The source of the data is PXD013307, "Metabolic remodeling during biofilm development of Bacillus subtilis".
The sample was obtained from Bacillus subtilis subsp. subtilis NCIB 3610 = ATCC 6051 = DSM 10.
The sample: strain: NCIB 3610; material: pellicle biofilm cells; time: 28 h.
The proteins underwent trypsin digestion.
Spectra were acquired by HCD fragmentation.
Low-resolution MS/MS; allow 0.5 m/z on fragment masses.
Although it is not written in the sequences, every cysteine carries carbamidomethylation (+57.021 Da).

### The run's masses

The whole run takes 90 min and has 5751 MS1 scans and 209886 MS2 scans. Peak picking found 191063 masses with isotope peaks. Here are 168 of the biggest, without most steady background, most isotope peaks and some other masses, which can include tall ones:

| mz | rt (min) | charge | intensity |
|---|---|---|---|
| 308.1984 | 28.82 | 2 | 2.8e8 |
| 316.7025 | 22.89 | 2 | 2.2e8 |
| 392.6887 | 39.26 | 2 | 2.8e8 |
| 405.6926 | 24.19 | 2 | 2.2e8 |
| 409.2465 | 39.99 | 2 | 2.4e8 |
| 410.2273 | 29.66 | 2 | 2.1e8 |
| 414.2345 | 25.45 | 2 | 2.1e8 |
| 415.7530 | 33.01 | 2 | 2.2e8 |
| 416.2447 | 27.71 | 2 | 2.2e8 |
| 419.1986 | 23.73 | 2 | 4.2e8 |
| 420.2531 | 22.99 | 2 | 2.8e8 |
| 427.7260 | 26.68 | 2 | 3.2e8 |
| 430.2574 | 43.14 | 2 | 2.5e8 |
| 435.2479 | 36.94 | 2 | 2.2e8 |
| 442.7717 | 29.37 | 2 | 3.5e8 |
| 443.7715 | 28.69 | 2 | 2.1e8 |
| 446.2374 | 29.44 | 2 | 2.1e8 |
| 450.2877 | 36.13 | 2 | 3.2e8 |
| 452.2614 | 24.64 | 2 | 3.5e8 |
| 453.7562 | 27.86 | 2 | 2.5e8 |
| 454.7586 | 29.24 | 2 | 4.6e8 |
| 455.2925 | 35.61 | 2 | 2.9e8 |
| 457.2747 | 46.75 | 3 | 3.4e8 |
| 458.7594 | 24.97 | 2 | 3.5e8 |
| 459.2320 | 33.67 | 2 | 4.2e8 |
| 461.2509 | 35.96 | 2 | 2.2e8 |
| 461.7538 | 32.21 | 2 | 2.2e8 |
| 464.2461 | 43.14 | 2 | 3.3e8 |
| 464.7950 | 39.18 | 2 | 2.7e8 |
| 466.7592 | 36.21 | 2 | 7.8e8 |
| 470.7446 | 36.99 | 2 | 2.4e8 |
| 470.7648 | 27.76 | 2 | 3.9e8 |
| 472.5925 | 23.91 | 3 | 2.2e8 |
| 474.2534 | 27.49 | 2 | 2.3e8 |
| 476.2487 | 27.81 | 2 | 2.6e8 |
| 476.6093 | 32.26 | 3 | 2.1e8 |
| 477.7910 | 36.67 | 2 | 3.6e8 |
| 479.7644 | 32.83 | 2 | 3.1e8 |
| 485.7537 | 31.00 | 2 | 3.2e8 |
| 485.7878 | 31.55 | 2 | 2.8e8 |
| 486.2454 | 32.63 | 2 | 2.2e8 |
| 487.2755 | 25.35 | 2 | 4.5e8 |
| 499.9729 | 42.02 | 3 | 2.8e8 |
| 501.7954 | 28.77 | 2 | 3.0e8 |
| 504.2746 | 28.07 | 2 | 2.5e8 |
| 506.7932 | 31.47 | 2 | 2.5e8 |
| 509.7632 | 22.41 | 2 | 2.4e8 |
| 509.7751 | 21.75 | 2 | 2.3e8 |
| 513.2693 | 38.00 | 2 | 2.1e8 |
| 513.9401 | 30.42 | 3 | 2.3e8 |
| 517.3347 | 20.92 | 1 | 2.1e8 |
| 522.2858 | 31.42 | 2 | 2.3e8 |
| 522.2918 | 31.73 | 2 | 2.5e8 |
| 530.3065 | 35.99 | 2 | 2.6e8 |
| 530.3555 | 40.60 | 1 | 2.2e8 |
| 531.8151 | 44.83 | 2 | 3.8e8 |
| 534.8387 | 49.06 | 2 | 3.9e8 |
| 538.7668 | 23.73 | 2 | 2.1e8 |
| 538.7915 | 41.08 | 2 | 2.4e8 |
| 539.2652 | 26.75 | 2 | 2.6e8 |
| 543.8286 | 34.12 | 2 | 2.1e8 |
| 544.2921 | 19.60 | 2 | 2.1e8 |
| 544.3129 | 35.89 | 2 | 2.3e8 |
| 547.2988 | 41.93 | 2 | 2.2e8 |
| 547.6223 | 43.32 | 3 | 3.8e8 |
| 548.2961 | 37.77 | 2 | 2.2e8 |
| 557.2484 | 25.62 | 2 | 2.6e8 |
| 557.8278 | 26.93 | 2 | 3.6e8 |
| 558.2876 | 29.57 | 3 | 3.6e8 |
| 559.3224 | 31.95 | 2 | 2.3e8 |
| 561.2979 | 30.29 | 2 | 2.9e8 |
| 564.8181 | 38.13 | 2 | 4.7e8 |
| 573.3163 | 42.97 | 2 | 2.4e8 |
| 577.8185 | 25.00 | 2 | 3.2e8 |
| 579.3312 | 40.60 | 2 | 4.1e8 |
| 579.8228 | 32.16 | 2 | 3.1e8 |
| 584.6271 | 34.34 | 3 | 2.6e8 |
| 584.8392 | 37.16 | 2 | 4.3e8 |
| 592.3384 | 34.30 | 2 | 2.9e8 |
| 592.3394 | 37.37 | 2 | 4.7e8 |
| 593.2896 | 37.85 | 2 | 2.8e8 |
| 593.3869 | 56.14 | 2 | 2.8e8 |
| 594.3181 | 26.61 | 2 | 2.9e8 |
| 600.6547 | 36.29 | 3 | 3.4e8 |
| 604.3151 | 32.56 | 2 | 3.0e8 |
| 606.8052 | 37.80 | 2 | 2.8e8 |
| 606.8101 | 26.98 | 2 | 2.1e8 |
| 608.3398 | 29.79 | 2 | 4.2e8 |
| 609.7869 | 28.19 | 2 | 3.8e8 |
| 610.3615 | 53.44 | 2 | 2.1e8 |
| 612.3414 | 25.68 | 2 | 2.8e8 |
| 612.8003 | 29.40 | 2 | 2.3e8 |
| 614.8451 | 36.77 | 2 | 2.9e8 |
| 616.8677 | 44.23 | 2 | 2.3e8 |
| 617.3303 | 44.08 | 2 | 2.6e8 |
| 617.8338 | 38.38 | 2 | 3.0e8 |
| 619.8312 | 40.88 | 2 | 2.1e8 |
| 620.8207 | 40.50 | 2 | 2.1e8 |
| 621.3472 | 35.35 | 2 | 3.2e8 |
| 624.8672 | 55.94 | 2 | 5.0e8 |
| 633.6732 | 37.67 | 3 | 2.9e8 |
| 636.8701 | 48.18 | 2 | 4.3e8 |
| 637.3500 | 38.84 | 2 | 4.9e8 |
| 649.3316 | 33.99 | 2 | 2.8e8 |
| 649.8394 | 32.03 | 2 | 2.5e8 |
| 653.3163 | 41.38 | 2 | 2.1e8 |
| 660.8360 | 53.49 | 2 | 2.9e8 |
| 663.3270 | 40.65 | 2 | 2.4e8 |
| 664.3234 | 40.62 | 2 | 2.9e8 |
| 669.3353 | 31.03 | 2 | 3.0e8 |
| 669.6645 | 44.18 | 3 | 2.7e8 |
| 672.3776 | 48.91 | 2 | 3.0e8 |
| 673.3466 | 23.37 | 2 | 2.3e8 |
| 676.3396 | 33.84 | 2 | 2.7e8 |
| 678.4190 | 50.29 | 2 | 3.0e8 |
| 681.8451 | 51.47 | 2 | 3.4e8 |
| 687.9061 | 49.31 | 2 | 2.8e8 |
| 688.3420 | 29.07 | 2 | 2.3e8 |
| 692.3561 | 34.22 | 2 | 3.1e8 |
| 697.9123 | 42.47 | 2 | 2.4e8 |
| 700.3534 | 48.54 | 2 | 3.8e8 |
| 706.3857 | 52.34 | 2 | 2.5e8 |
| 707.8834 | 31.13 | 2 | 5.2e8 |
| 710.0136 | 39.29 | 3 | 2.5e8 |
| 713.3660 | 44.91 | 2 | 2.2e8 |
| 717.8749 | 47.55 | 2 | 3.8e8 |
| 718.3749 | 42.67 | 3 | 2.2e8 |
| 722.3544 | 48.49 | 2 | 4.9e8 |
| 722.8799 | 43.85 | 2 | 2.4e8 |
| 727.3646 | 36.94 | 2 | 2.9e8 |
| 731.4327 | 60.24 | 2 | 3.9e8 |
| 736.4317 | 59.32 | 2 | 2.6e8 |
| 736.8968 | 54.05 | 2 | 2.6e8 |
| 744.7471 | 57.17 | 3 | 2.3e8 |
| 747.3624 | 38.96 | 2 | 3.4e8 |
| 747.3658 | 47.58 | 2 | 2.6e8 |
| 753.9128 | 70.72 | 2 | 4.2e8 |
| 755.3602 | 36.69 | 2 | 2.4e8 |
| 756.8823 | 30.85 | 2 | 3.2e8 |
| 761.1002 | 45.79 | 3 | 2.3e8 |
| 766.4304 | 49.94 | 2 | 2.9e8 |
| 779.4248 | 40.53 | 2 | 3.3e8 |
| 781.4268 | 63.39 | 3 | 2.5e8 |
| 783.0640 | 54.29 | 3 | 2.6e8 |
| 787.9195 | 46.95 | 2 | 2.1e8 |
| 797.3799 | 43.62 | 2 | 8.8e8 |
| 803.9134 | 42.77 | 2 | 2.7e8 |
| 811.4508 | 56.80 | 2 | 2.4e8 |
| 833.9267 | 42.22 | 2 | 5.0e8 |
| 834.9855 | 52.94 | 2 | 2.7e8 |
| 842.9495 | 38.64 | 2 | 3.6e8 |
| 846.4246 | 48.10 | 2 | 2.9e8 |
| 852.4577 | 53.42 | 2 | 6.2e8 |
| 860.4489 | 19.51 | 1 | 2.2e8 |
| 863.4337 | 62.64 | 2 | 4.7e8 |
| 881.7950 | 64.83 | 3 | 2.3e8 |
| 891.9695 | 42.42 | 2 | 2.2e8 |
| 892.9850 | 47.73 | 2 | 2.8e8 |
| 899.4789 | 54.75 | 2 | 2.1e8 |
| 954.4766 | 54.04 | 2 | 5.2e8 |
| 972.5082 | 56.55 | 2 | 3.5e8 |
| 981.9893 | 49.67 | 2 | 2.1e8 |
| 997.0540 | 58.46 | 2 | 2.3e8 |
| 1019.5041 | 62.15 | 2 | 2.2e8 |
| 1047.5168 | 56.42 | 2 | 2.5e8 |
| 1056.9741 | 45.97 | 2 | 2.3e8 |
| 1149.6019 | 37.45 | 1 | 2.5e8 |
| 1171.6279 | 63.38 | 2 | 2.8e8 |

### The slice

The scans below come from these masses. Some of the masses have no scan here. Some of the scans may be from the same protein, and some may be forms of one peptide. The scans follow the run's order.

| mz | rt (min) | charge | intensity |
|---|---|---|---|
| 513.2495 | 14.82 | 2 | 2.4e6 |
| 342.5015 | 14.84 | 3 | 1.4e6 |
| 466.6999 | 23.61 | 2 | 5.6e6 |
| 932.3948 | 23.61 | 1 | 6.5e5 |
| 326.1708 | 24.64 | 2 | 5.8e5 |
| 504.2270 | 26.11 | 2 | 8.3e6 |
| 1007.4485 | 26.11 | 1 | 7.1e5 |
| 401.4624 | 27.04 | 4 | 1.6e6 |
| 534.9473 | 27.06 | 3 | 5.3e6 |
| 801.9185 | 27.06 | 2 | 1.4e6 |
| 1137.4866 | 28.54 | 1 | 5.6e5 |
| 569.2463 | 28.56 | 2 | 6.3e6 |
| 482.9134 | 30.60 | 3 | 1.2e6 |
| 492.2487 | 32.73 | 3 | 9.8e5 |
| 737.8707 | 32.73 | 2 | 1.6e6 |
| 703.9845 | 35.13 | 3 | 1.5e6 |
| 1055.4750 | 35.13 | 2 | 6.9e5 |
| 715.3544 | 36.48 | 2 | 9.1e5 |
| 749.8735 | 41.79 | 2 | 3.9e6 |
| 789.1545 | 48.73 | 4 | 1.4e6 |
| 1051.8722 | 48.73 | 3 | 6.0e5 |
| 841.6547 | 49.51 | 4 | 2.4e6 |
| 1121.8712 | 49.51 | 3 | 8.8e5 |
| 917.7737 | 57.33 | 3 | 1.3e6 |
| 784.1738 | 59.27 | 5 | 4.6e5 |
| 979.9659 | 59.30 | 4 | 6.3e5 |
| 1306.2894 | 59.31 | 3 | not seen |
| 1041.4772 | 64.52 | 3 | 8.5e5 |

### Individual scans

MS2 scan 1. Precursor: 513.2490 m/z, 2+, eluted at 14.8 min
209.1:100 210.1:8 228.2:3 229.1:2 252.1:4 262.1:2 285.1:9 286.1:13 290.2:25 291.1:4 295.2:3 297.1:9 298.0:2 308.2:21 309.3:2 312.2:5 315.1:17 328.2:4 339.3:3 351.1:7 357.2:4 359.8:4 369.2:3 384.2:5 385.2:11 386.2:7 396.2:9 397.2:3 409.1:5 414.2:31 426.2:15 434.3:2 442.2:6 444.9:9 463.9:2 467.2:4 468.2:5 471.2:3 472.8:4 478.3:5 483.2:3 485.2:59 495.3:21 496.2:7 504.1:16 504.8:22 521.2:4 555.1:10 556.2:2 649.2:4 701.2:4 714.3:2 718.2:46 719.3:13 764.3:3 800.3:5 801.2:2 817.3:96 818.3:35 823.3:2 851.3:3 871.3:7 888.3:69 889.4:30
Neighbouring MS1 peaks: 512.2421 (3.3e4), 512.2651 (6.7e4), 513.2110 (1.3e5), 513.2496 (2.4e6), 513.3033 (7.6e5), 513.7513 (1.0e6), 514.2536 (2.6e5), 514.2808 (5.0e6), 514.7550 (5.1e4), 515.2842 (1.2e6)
Candidate peptides:
1. HAVYENHR: 0.99
From: Galactokinase (galK, P39574)
Annotation: 209.1 = b2, 290.2 = b3-H2O, 308.2 = b3, 312.2 = y2, 426.2 = y3, 444.9 = y7^2, 471.2 = b4, 504.1 = p-H2O^2, 555.1 = y4, 556.2 = y4 isotope, 714.3 = b6, 718.2 = y5, 719.3 = y5 isotope, 800.3 = y6-NH3, 801.2 = y6-NH3 isotope, 817.3 = y6, 818.3 = y6 isotope, 851.3 = b7, 871.3 = y7-NH3, 888.3 = y7, 889.4 = y7 isotope

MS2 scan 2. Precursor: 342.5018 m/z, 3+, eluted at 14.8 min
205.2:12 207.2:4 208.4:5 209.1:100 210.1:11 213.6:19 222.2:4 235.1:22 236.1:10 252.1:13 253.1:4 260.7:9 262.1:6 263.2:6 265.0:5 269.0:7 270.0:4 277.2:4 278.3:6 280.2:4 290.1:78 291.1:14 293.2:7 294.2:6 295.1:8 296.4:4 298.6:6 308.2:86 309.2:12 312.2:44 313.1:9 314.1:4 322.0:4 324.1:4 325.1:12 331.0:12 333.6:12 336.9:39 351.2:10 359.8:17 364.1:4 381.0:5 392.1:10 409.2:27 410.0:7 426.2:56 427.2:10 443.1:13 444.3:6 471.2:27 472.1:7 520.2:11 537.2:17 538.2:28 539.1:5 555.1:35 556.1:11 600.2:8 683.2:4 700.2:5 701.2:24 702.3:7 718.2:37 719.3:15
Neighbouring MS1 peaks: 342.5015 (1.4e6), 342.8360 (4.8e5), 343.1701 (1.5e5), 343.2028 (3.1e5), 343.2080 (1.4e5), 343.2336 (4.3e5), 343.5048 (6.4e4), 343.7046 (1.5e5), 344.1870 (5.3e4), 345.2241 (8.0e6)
Same neutral mass as scan 1, at another charge and at about the same time. Shared peaks include that scan's b2, b3, b4, y2, y3 and y5.
Candidate peptides:
1. HAVYENHR: 0.99
From: Galactokinase (galK, P39574)
Annotation: 209.1 = b2, 213.6 = y3^2, 278.3 = y4^2, 280.2 = a3, 290.1 = b3-H2O, 295.1 = y2-NH3, 308.2 = b3, 312.2 = y2, 336.9 = p-H2O^3, 359.8 = y5^2, 409.2 = y6^2 or y3-NH3, 426.2 = y3, 427.2 = y3 isotope, 471.2 = b4, 472.1 = b4 isotope, 538.2 = y4-NH3, 539.1 = y4-NH3 isotope, 600.2 = b5, 718.2 = y5, 719.3 = y5 isotope

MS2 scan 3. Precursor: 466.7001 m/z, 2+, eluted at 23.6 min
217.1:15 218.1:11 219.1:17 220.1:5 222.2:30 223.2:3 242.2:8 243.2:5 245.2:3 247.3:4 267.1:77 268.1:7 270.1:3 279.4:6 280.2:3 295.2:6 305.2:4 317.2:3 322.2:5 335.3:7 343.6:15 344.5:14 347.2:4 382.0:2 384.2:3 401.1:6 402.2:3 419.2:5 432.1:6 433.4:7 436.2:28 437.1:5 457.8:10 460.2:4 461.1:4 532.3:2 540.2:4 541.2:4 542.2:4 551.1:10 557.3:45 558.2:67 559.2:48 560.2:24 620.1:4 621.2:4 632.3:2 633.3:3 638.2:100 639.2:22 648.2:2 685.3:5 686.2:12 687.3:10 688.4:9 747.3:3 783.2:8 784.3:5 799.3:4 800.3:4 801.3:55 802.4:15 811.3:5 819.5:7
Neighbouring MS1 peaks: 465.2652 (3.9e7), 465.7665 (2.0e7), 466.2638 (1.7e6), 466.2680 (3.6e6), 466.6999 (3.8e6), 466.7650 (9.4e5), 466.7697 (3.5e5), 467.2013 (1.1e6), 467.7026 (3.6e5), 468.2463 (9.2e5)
Candidate peptides:
1. MYSDNFR: 0.99
From: Galactokinase (galK, P39574)
Annotation: 267.1 = a2, 322.2 = y2, 382.0 = b3, 419.2 = y3-NH3, 436.2 = y3, 437.1 = y3 isotope, 457.8 = p-H2O^2, 551.1 = y4, 620.1 = y5-H2O, 621.2 = y5-NH3, 638.2 = y5, 639.2 = y5 isotope, 783.2 = y6-H2O, 801.3 = y6, 802.4 = y6 isotope

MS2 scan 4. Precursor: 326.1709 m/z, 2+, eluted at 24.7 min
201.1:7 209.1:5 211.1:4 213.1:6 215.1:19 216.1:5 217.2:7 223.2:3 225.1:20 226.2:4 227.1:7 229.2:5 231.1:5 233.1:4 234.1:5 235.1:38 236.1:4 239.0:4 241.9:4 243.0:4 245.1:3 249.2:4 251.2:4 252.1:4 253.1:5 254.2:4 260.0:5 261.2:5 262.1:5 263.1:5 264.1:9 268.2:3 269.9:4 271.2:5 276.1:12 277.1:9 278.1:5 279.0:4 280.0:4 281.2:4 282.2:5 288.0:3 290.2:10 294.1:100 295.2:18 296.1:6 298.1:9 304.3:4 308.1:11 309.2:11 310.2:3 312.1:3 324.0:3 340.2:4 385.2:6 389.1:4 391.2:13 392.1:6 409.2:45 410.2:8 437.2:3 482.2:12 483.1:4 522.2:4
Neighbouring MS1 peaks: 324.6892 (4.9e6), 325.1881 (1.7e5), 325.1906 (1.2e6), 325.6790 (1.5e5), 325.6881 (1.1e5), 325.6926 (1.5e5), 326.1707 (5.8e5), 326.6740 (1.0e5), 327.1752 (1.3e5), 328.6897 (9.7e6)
Candidate peptides: unknown

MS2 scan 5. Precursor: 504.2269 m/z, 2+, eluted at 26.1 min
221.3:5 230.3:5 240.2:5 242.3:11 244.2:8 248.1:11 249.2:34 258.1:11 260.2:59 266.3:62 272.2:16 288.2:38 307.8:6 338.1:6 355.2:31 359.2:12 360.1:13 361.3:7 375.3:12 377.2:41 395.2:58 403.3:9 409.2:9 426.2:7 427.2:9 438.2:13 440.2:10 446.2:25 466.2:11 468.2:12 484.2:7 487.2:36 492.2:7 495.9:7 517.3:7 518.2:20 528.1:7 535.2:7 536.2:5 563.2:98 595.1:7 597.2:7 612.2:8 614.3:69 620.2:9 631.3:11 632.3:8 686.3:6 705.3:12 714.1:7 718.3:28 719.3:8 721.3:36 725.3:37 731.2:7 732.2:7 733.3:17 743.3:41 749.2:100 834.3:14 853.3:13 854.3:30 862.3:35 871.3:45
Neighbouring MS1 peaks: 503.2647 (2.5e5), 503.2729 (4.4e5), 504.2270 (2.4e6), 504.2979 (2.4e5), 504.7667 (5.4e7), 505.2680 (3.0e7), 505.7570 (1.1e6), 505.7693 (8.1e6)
Candidate peptides:
1. ECSLDDIR: 0.99
From: Galactokinase (galK, P39574)
Annotation: 272.2 = b2-H2O, 288.2 = y2, 359.2 = b3-H2O, 377.2 = b3, 403.3 = y3, 518.2 = y4, 631.3 = y5, 718.3 = y6, 719.3 = y6 isotope

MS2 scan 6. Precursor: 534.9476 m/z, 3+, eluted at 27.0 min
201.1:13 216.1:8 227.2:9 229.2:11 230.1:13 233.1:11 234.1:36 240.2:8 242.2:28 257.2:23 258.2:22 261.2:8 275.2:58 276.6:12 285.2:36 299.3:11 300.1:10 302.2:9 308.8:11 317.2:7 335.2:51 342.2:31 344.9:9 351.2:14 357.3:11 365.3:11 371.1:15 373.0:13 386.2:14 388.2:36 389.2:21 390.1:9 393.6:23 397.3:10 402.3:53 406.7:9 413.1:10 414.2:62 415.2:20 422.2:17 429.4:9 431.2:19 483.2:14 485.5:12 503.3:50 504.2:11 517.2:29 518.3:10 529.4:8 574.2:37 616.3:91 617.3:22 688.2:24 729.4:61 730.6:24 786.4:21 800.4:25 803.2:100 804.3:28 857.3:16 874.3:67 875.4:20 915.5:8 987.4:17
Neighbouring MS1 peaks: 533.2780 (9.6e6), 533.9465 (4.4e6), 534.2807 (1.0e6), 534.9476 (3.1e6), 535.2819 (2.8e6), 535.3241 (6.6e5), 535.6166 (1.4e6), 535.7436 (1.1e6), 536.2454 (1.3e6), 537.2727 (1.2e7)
Candidate peptides:
1. RQECNDALLDLKK: 0.99
From: Galactokinase (galK, P39574)
Annotation: 275.2 = y2, 285.2 = b2, 308.8 = y5^2, 365.3 = y6^2, 386.2 = a3, 388.2 = y3, 402.3 = b6^2, 414.2 = b3, 415.2 = b3 isotope, 503.3 = y4, 504.2 = y4 isotope, 574.2 = b4, 616.3 = y5, 617.3 = y5 isotope, 688.2 = b5, 729.4 = y6, 800.4 = y7, 803.2 = b6, 804.3 = b6 isotope, 874.3 = b7, 875.4 = b7 isotope, 915.5 = y8, 987.4 = b8

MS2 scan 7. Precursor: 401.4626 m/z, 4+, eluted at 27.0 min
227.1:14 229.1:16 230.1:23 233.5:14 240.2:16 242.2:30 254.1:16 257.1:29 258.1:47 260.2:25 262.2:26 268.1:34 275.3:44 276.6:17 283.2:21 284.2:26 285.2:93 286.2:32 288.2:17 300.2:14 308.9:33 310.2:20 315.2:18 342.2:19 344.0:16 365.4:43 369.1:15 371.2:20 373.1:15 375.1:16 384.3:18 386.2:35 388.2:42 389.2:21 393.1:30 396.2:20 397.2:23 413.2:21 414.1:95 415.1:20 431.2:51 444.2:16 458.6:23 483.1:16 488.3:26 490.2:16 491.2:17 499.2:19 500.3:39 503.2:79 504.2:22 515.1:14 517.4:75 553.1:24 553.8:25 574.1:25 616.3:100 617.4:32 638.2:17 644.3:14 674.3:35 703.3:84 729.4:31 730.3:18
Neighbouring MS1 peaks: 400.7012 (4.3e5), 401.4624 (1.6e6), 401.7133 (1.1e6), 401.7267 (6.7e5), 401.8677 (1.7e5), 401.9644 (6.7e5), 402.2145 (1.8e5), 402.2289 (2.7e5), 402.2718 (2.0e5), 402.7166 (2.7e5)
Same neutral mass as scan 6, in a different charge state and at about the same time. Recurring here: scan 6's b3, b4, y2, y3, y4, y5, y6 and y6^2.
Candidate peptides:
1. RQECNDALLDLKK: 0.99
From: Galactokinase (galK, P39574)
Annotation: 257.1 = a2 or y2-H2O, 275.3 = y2, 285.2 = b2, 365.4 = y6^2, 371.2 = y3-NH3, 386.2 = a3, 388.2 = y3, 396.2 = b3-H2O, 414.1 = b3, 415.1 = b3 isotope, 503.2 = y4, 504.2 = y4 isotope, 515.1 = y9^2, 574.1 = b4, 616.3 = y5, 617.4 = y5 isotope, 729.4 = y6, 730.3 = y6 isotope

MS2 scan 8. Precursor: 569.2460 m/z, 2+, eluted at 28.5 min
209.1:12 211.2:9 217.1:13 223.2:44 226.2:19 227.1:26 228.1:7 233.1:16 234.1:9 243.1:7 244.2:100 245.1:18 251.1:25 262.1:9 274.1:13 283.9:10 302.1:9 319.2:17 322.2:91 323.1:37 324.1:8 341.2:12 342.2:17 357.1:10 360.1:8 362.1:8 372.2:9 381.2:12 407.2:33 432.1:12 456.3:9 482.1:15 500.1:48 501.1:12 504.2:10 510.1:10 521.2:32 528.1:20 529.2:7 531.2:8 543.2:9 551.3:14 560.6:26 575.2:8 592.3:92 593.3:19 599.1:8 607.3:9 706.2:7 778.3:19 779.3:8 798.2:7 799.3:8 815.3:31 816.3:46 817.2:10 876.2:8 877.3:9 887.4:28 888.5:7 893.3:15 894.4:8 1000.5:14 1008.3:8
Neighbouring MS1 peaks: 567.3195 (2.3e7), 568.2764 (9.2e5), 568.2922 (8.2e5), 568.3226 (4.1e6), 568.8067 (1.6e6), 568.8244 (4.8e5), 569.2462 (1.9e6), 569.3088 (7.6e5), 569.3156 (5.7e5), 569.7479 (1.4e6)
Candidate peptides:
1. EDDWANYPK: 0.99
From: Galactokinase (galK, P39574)
Annotation: 217.1 = a2, 226.2 = y2-H2O, 227.1 = b2-H2O or y2-NH3, 244.2 = y2, 342.2 = b3-H2O, 360.1 = b3, 407.2 = y3, 521.2 = y4, 528.1 = b4-H2O, 529.2 = b4-H2O isotope, 592.3 = y5, 593.3 = y5 isotope, 599.1 = b5-H2O, 778.3 = y6, 779.3 = y6 isotope, 877.3 = b7-NH3, 893.3 = y7, 1008.3 = y8

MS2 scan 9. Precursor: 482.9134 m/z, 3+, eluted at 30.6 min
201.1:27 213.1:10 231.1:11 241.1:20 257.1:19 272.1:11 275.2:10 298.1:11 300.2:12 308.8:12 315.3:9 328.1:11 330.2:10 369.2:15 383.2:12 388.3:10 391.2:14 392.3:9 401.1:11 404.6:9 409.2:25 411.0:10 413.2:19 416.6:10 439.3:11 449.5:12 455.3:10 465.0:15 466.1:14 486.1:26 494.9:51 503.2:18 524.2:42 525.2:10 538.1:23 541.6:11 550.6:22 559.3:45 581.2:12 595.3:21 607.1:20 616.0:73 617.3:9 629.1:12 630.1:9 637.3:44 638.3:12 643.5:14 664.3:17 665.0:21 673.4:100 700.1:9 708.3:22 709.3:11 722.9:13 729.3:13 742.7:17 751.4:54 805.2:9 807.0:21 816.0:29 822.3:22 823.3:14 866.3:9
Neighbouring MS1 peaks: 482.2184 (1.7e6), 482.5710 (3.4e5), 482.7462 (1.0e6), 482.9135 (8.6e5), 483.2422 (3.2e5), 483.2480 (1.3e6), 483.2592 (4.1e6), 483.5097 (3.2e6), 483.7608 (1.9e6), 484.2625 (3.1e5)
Relative to scan 6, this peptide measures about 156.10 Da lighter. Recurring here: scan 6's y2, y3 and y4.
Candidate peptides:
1. QECNDALLDLKK: 0.99
From: Galactokinase (galK, P39574)
Annotation: 241.1 = b2-NH3, 275.2 = y2, 388.3 = y3, 401.1 = b3-NH3 or y7^2, 503.2 = y4, 595.3 = y10^2

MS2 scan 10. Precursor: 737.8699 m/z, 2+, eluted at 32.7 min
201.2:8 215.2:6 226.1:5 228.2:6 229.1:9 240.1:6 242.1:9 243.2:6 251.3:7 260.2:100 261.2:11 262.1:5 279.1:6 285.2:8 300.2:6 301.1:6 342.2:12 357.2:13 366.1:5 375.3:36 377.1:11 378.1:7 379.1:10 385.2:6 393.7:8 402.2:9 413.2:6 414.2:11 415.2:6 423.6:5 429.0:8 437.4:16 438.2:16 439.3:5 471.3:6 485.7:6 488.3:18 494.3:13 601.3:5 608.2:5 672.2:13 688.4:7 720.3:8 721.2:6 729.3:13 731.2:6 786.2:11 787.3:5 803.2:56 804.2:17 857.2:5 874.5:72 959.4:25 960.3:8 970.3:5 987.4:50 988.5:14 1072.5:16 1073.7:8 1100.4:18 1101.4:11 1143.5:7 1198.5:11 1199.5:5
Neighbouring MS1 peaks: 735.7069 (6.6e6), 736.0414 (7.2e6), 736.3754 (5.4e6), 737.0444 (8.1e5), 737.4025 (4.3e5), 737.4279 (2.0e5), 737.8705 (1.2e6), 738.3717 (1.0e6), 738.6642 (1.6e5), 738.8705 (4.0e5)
Relative to scan 6, this peptide measures about 128.10 Da lighter. Recurring here: that scan's b2, b3, b5, b6, b6^2, b7 and b8. Shifted by that mass: scan 6's y3 to 260.2 (y2 here), y4 to 375.3 (y3 here), y5 to 488.3 (y4 here), y6 to 601.3 (y5 here), y7 to 672.2 (y6 here).
Candidate peptides:
1. RQECNDALLDLK: 0.99
From: Galactokinase (galK, P39574)
Annotation: 242.1 = y2-H2O, 260.2 = y2, 285.2 = b2, 357.2 = y3-H2O, 375.3 = y3, 402.2 = b6^2, 414.2 = b3, 471.3 = y4-NH3, 488.3 = y4, 494.3 = b8^2, 601.3 = y5, 672.2 = y6, 688.4 = b5, 786.2 = b6-NH3, 803.2 = b6, 804.2 = b6 isotope, 857.2 = b7-NH3, 874.5 = b7, 959.4 = a8, 970.3 = b8-NH3, 987.4 = b8, 988.5 = b8 isotope, 1072.5 = a9, 1100.4 = b9, 1101.4 = b9 isotope, 1198.5 = b10-NH3, 1199.5 = b10-NH3 isotope

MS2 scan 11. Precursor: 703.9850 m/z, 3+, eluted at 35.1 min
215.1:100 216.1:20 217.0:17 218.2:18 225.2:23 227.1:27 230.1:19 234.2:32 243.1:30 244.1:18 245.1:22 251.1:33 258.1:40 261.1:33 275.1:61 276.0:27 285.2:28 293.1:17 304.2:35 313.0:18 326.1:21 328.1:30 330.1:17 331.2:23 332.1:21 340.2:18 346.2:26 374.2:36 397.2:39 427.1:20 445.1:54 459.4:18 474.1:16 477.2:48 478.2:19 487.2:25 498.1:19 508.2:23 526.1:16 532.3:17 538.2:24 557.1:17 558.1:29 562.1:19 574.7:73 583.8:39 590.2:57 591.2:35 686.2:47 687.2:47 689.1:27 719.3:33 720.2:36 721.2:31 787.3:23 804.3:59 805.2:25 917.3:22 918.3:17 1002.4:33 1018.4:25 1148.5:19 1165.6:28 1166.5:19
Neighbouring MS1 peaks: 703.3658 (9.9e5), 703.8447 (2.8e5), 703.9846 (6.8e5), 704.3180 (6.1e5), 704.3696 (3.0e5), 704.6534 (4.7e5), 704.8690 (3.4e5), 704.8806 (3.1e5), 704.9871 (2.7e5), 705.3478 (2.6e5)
Candidate peptides:
1. HHAMLLNCDTLDYEYSK: 0.99
From: Galactokinase (galK, P39574)
Annotation: 234.2 = y2, 275.1 = b2, 328.1 = b3-H2O, 346.2 = b3, 397.2 = y3, 459.4 = y7^2, 477.2 = b4, 478.2 = b4 isotope, 508.2 = y4-H2O, 526.1 = y4, 590.2 = b5, 787.3 = y6-NH3, 804.3 = y6, 805.2 = y6 isotope, 917.3 = y7, 918.3 = y7 isotope, 1018.4 = y8

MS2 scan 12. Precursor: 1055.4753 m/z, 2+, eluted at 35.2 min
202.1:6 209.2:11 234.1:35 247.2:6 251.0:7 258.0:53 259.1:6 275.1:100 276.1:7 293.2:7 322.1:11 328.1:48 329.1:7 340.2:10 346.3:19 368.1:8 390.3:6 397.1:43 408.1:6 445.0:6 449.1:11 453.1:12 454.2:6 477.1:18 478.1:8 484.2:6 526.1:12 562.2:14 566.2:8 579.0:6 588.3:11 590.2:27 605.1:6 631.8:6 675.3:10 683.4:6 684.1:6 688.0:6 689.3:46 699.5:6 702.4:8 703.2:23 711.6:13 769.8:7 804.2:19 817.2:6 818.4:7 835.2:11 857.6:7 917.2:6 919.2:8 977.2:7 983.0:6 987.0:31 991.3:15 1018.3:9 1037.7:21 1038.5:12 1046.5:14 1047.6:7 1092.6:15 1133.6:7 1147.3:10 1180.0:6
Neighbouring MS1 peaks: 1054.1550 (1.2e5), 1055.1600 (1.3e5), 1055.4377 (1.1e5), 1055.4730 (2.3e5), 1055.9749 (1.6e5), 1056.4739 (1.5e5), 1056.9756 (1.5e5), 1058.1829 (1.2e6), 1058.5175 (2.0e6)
The same neutral mass as scan 11, in a different charge state and at about the same time. Recurring here: that scan's b3, b4, b5, y2, y3, y4, y6 and y8.
Candidate peptides:
1. HHAMLLNCDTLDYEYSK: 0.99
From: Galactokinase (galK, P39574)
Annotation: 234.1 = y2, 247.2 = a2, 275.1 = b2, 328.1 = b3-H2O, 346.3 = b3, 397.1 = y3, 449.1 = a4, 477.1 = b4, 526.1 = y4, 562.2 = a5, 590.2 = b5, 675.3 = a6, 689.3 = y5, 703.2 = b6, 804.2 = y6, 977.2 = b8, 987.0 = y16^2, 1018.3 = y8, 1046.5 = p-H2O^2

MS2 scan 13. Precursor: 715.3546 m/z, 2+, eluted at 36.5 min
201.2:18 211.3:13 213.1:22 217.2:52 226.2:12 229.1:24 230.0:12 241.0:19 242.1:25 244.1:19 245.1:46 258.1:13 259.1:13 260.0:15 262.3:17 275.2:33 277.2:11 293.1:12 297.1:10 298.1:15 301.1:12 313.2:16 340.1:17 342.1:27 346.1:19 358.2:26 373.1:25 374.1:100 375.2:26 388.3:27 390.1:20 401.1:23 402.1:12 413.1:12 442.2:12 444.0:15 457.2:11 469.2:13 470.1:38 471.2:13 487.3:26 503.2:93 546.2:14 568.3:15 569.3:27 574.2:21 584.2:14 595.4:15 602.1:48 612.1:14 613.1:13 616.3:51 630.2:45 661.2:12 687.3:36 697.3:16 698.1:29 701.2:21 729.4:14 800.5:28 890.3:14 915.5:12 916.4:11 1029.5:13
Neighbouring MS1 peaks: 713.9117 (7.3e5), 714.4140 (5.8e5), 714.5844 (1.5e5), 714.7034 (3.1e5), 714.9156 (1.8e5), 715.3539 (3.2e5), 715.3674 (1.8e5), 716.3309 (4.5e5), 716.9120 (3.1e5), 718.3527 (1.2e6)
Against scan 9, this peptide measures about 17.02 Da lighter. Shared peaks include scan 9's y2, y3, y4 and y10^2.
Candidate peptides:
1. (pyro)-QECNDALLDLKK: 0.99
From: Galactokinase (galK, P39574)
Annotation: 213.1 = a2, 241.0 = b2, 258.1 = y2-NH3, 275.2 = y2, 373.1 = a3, 388.3 = y3, 401.1 = b3, 503.2 = y4, 595.4 = y10^2, 602.1 = a5, 612.1 = b5-H2O, 616.3 = y5, 630.2 = b5, 701.2 = b6, 729.4 = y6, 800.5 = y7, 915.5 = y8, 1029.5 = y9

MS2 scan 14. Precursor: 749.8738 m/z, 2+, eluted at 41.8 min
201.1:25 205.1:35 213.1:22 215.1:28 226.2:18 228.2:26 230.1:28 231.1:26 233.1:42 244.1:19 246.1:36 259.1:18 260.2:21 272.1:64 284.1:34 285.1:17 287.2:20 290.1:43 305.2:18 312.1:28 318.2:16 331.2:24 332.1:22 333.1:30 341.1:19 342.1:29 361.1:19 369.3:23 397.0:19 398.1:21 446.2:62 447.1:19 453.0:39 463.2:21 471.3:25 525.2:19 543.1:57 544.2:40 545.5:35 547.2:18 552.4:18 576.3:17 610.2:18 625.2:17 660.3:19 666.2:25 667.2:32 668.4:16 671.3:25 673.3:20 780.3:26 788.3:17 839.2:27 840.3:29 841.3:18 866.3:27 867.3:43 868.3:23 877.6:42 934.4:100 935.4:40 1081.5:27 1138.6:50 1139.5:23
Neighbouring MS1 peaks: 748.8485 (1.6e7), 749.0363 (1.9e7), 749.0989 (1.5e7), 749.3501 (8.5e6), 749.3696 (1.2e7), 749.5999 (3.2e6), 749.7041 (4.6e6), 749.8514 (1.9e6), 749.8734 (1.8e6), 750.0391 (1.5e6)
Candidate peptides:
1. MTGAGFGGCTISIVK: 0.99
From: Galactokinase (galK, P39574)
Annotation: 205.1 = a2, 215.1 = b2-H2O, 228.2 = y2-H2O, 233.1 = b2, 246.1 = y2, 272.1 = b3-H2O, 290.1 = b3, 333.1 = a4, 341.1 = y3-H2O, 361.1 = b4, 446.2 = y4, 447.1 = y4 isotope, 547.2 = b6-H2O, 660.3 = y6, 839.2 = b9, 877.6 = y8, 934.4 = y9, 935.4 = y9 isotope, 1081.5 = y10, 1138.6 = y11, 1139.5 = y11 isotope

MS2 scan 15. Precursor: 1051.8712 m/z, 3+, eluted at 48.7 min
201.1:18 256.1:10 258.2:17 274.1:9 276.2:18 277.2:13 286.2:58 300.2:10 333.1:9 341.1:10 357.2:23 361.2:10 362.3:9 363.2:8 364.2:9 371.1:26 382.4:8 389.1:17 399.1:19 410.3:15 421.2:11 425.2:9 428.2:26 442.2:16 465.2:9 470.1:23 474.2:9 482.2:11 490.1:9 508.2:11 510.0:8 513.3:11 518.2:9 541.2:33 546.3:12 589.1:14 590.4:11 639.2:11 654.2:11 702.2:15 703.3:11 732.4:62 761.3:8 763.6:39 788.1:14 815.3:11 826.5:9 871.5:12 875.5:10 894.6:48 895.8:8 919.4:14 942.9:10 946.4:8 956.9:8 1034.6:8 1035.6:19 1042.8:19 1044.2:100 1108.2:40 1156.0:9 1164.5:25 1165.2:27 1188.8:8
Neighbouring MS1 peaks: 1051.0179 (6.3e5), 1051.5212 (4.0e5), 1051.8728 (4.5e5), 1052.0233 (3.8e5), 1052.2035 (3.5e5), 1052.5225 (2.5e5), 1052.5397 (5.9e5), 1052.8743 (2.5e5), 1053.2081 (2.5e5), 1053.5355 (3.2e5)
Candidate peptides:
1. GLDIAALGDIKPSDFDAHSSLIQNETNRR: 0.90
From: Galactokinase (galK, P39574)
Annotation: 258.2 = a3, 286.2 = b3, 399.1 = b4, 428.2 = y3-NH3, 470.1 = b5, 541.2 = b6, 546.3 = y4, 654.2 = b7, 763.6 = y13^2, 815.3 = b16^2 or y21^3, 826.5 = b9, 894.6 = y15^2, 919.4 = b18^2 or y25^3, 956.9 = y26^3, 1044.2 = y18^2, 1108.2 = y19^2, 1164.5 = b12 or y20^2

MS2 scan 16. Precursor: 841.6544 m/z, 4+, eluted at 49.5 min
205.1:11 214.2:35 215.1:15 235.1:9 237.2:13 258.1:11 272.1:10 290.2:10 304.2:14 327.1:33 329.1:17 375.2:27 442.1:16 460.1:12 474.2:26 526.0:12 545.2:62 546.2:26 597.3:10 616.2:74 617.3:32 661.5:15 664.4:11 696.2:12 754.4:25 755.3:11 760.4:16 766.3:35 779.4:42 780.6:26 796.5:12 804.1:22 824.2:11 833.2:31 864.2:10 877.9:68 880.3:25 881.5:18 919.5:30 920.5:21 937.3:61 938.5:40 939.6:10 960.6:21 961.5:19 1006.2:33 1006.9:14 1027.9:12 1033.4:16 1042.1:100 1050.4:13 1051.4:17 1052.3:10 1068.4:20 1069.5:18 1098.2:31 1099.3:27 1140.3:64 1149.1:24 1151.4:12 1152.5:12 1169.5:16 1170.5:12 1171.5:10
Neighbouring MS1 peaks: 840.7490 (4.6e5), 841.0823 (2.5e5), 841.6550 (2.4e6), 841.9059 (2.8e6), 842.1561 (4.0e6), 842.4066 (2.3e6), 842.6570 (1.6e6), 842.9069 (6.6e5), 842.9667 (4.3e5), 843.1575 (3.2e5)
Candidate peptides:
1. VNLIGEHTDYNGGHVFPCALTMGTYAAVAER: 0.99
From: Galactokinase (galK, P39574)
Annotation: 214.2 = b2, 304.2 = y2, 327.1 = b3, 375.2 = y3, 474.2 = y4, 545.2 = y5, 546.2 = y5 isotope, 616.2 = y6, 617.3 = y6 isotope, 754.4 = b14^2, 766.3 = b21^3, 779.4 = y7, 780.6 = y7 isotope, 864.2 = b8, 880.3 = y8, 881.5 = y8 isotope, 937.3 = y9, 938.5 = y9 isotope, 1006.2 = b18^2, 1050.4 = y10-H2O, 1068.4 = y10, 1098.2 = b20^2, 1151.4 = y11-H2O, 1169.5 = y11, 1170.5 = y11 isotope

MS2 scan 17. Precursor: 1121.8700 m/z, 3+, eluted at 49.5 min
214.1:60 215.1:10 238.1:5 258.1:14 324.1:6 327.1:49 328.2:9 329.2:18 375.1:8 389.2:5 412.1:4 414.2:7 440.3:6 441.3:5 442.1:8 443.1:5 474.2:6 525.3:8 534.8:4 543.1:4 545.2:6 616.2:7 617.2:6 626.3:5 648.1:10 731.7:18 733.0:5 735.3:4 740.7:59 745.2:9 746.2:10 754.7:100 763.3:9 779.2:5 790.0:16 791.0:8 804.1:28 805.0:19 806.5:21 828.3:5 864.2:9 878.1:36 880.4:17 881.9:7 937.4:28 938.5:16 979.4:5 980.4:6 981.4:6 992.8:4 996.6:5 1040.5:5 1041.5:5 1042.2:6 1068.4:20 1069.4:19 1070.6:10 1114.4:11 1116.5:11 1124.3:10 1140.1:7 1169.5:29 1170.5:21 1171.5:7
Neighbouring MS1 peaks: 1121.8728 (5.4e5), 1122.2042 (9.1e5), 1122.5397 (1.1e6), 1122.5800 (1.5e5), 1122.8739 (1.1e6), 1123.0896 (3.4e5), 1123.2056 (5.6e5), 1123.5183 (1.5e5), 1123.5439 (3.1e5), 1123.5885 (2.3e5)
Same neutral mass as scan 16, at another charge and at about the same time. The peaks in common include scan 16's y4, y5, y6, y7, y8, y9, y10 and y11.
Candidate peptides:
1. VNLIGEHTDYNGGHVFPCALTMGTYAAVAER: 0.99
From: Galactokinase (galK, P39574)
Annotation: 214.1 = b2, 327.1 = b3, 375.1 = y3, 440.3 = b4, 474.2 = y4, 534.8 = y10^2, 545.2 = y5, 616.2 = y6, 626.3 = b6, 754.7 = b14^2, 763.3 = b7, 779.2 = y7, 804.1 = b15^2, 880.4 = y8, 937.4 = y9, 938.5 = y9 isotope, 979.4 = b9, 1068.4 = y10, 1169.5 = y11, 1170.5 = y11 isotope

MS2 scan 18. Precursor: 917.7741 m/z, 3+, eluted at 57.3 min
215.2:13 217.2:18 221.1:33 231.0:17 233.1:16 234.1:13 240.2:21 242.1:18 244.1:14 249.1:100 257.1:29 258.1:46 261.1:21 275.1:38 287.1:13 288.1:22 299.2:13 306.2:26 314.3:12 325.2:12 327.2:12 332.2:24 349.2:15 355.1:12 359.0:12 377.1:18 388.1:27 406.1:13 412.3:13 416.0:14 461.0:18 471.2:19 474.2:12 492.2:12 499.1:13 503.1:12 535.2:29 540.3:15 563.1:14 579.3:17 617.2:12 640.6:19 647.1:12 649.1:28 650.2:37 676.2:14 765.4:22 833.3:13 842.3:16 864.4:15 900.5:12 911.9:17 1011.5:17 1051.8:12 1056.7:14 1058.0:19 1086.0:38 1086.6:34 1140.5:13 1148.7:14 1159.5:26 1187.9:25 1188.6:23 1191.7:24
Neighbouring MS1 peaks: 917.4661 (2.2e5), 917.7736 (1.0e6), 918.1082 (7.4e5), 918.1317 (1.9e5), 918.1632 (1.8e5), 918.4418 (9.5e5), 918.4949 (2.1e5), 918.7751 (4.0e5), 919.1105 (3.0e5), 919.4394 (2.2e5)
Candidate peptides:
1. M(ox)TGAGFGGCTISIVKDEFVDDFIQK: 0.99
From: Galactokinase (galK, P39574)
Annotation: 221.1 = a2, 231.0 = b2-H2O, 249.1 = b2, 257.1 = y2-H2O, 258.1 = y2-NH3, 275.1 = y2, 288.1 = b3-H2O, 306.2 = b3, 359.0 = b4-H2O, 377.1 = b4, 388.1 = y3, 416.0 = b5-H2O, 535.2 = y4, 563.1 = b6-H2O, 650.2 = y5, 765.4 = y6, 842.3 = y14^2, 864.4 = y7, 911.9 = p-H2O^3, 1011.5 = y8, 1051.8 = b20^2, 1058.0 = y18^2, 1086.0 = y19^2, 1140.5 = y9, 1159.5 = y20^2, 1187.9 = y21^2

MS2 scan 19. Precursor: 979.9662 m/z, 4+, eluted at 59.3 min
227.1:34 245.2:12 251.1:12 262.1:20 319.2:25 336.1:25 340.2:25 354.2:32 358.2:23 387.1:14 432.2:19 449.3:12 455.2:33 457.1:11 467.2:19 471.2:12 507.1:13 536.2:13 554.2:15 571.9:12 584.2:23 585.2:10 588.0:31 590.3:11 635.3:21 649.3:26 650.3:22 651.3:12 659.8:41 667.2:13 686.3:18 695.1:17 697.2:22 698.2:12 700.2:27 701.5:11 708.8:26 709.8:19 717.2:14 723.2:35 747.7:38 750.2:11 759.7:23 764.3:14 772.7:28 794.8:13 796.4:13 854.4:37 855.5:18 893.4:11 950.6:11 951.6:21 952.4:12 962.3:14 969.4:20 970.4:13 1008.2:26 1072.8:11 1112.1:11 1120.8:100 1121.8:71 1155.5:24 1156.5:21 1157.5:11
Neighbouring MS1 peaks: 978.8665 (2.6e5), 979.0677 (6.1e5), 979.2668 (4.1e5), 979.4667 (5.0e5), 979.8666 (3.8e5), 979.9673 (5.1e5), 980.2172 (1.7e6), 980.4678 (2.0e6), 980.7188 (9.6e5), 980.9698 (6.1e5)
Candidate peptides:
1. ESHLSLKDDYEVTCPELDELVFAAWDHEGVIGSR: 0.99
From: Galactokinase (galK, P39574)
Annotation: 262.1 = y2, 319.2 = y3, 336.1 = b3-H2O, 354.2 = b3, 432.2 = y4, 449.3 = b4-H2O, 467.2 = b4, 536.2 = b5-H2O, 554.2 = b5, 588.0 = y6, 649.3 = b6-H2O or y12^2, 667.2 = b6, 708.8 = b12^2, 717.2 = y7, 723.2 = y13^2, 747.7 = y20^3, 854.4 = y8, 855.5 = y8 isotope, 893.4 = b8-NH3 or y16^2, 969.4 = y9, 970.4 = y9 isotope, 1120.8 = y20^2, 1155.5 = y10, 1156.5 = y10 isotope

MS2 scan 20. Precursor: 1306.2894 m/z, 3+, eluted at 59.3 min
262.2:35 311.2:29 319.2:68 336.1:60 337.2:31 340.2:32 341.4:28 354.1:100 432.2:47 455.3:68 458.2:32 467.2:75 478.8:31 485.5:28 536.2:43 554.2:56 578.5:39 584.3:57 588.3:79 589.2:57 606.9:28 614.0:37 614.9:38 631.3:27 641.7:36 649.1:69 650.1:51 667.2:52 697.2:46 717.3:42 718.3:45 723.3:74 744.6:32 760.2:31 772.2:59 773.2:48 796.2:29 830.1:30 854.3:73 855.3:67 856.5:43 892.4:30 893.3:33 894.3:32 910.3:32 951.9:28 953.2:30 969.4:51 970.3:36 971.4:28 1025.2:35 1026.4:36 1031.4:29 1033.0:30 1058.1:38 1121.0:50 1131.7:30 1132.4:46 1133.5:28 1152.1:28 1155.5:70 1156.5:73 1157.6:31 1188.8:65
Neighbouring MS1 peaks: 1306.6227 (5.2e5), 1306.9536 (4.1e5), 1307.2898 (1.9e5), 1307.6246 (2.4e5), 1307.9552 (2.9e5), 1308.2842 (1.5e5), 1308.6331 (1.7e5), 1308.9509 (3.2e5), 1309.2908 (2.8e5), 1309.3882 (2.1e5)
The same neutral mass as scan 19, in a different charge state and at about the same time. The peaks in common include that scan's y3, y4, y6, y7, y8, y9, y10 and y20^2.
Candidate peptides:
1. ESHLSLKDDYEVTCPELDELVFAAWDHEGVIGSR: 0.99
From: Galactokinase (galK, P39574)
Annotation: 262.2 = y2, 319.2 = y3, 336.1 = b3-H2O, 354.1 = b3, 432.2 = y4, 467.2 = b4, 485.5 = y9^2, 554.2 = b5, 588.3 = y6, 667.2 = b6, 717.3 = y7, 854.3 = y8, 892.4 = b8-H2O, 910.3 = b8, 969.4 = y9, 970.3 = y9 isotope, 1121.0 = y20^2, 1155.5 = y10, 1188.8 = y31^3

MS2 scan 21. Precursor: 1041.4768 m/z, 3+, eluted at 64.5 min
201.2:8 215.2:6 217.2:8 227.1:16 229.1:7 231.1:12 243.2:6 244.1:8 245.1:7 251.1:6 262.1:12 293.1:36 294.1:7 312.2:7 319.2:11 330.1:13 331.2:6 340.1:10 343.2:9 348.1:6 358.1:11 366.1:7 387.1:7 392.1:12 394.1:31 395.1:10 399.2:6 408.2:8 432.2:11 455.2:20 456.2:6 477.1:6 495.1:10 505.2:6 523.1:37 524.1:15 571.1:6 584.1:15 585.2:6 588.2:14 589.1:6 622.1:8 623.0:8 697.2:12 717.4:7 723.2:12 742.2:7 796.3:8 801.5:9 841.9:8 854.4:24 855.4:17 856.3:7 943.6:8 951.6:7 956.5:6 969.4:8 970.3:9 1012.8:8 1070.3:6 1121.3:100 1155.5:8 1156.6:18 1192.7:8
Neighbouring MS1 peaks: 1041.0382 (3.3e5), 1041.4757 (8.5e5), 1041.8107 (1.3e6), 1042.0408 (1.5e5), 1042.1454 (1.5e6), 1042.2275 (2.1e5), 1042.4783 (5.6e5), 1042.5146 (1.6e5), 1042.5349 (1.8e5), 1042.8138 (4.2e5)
Compared with scan 19, the neutral mass is about 794.43 Da lighter. The peaks in common include scan 19's y2, y3, y4, y6, y7, y8, y9 and y10.
Candidate peptides:
1. DDYEVTCPELDELVFAAWDHEGVIGSR: 0.99
From: Galactokinase (galK, P39574)
Annotation: 231.1 = b2, 244.1 = y2-H2O, 262.1 = y2, 319.2 = y3, 366.1 = a3, 394.1 = b3, 395.1 = b3 isotope, 432.2 = y4, 495.1 = a4, 505.2 = b4-H2O, 523.1 = b4, 524.1 = b4 isotope, 588.2 = y6, 589.1 = y6 isotope, 622.1 = b5, 717.4 = y7, 723.2 = b6, 854.4 = y8, 969.4 = y9, 1155.5 = y10

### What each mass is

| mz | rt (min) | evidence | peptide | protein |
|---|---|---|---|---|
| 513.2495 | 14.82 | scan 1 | HAVYENHR | galK |
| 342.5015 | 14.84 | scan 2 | HAVYENHR | galK |
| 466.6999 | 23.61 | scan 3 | MYSDNFR | galK |
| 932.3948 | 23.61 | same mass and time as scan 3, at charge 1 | MYSDNFR | galK |
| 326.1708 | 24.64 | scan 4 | unknown | - |
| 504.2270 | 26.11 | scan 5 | ECSLDDIR | galK |
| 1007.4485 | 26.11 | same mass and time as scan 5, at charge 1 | ECSLDDIR | galK |
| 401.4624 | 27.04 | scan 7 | RQECNDALLDLKK | galK |
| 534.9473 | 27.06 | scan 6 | RQECNDALLDLKK | galK |
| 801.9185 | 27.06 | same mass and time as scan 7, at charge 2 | RQECNDALLDLKK | galK |
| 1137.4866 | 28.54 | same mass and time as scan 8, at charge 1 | EDDWANYPK | galK |
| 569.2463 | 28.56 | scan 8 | EDDWANYPK | galK |
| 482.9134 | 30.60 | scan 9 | QECNDALLDLKK | galK |
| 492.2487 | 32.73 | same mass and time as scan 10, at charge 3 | RQECNDALLDLK | galK |
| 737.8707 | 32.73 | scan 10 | RQECNDALLDLK | galK |
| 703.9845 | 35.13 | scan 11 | HHAMLLNCDTLDYEYSK | galK |
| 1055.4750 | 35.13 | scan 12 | HHAMLLNCDTLDYEYSK | galK |
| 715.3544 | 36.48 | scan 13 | (pyro)-QECNDALLDLKK | galK |
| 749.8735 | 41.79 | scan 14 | MTGAGFGGCTISIVK | galK |
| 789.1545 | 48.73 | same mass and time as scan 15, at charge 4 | GLDIAALGDIKPSDFDAHSSLIQNETNRR | galK |
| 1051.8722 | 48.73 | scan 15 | GLDIAALGDIKPSDFDAHSSLIQNETNRR | galK |
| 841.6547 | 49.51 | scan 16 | VNLIGEHTDYNGGHVFPCALTMGTYAAVAER | galK |
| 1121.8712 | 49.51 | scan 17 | VNLIGEHTDYNGGHVFPCALTMGTYAAVAER | galK |
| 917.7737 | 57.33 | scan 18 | M(ox)TGAGFGGCTISIVKDEFVDDFIQK | galK |
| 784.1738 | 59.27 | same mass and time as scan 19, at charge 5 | ESHLSLKDDYEVTCPELDELVFAAWDHEGVIGSR | galK |
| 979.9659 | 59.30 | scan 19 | ESHLSLKDDYEVTCPELDELVFAAWDHEGVIGSR | galK |
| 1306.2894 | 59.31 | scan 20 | ESHLSLKDDYEVTCPELDELVFAAWDHEGVIGSR | galK |
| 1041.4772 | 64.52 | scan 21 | DDYEVTCPELDELVFAAWDHEGVIGSR | galK |

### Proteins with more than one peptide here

- Scans 1, 2, 3, 5, 6, 7, 8, 9, 10, 11, 12, 13, 14, 15, 16, 17, 18, 19, 20 and 21: 14 peptides of Galactokinase (galK, P39574). These scans cover residues 28-58, 65-71, 77-84, 88-96, 184-200, 228-269, 273-280 and 302-360 of its 390 residues.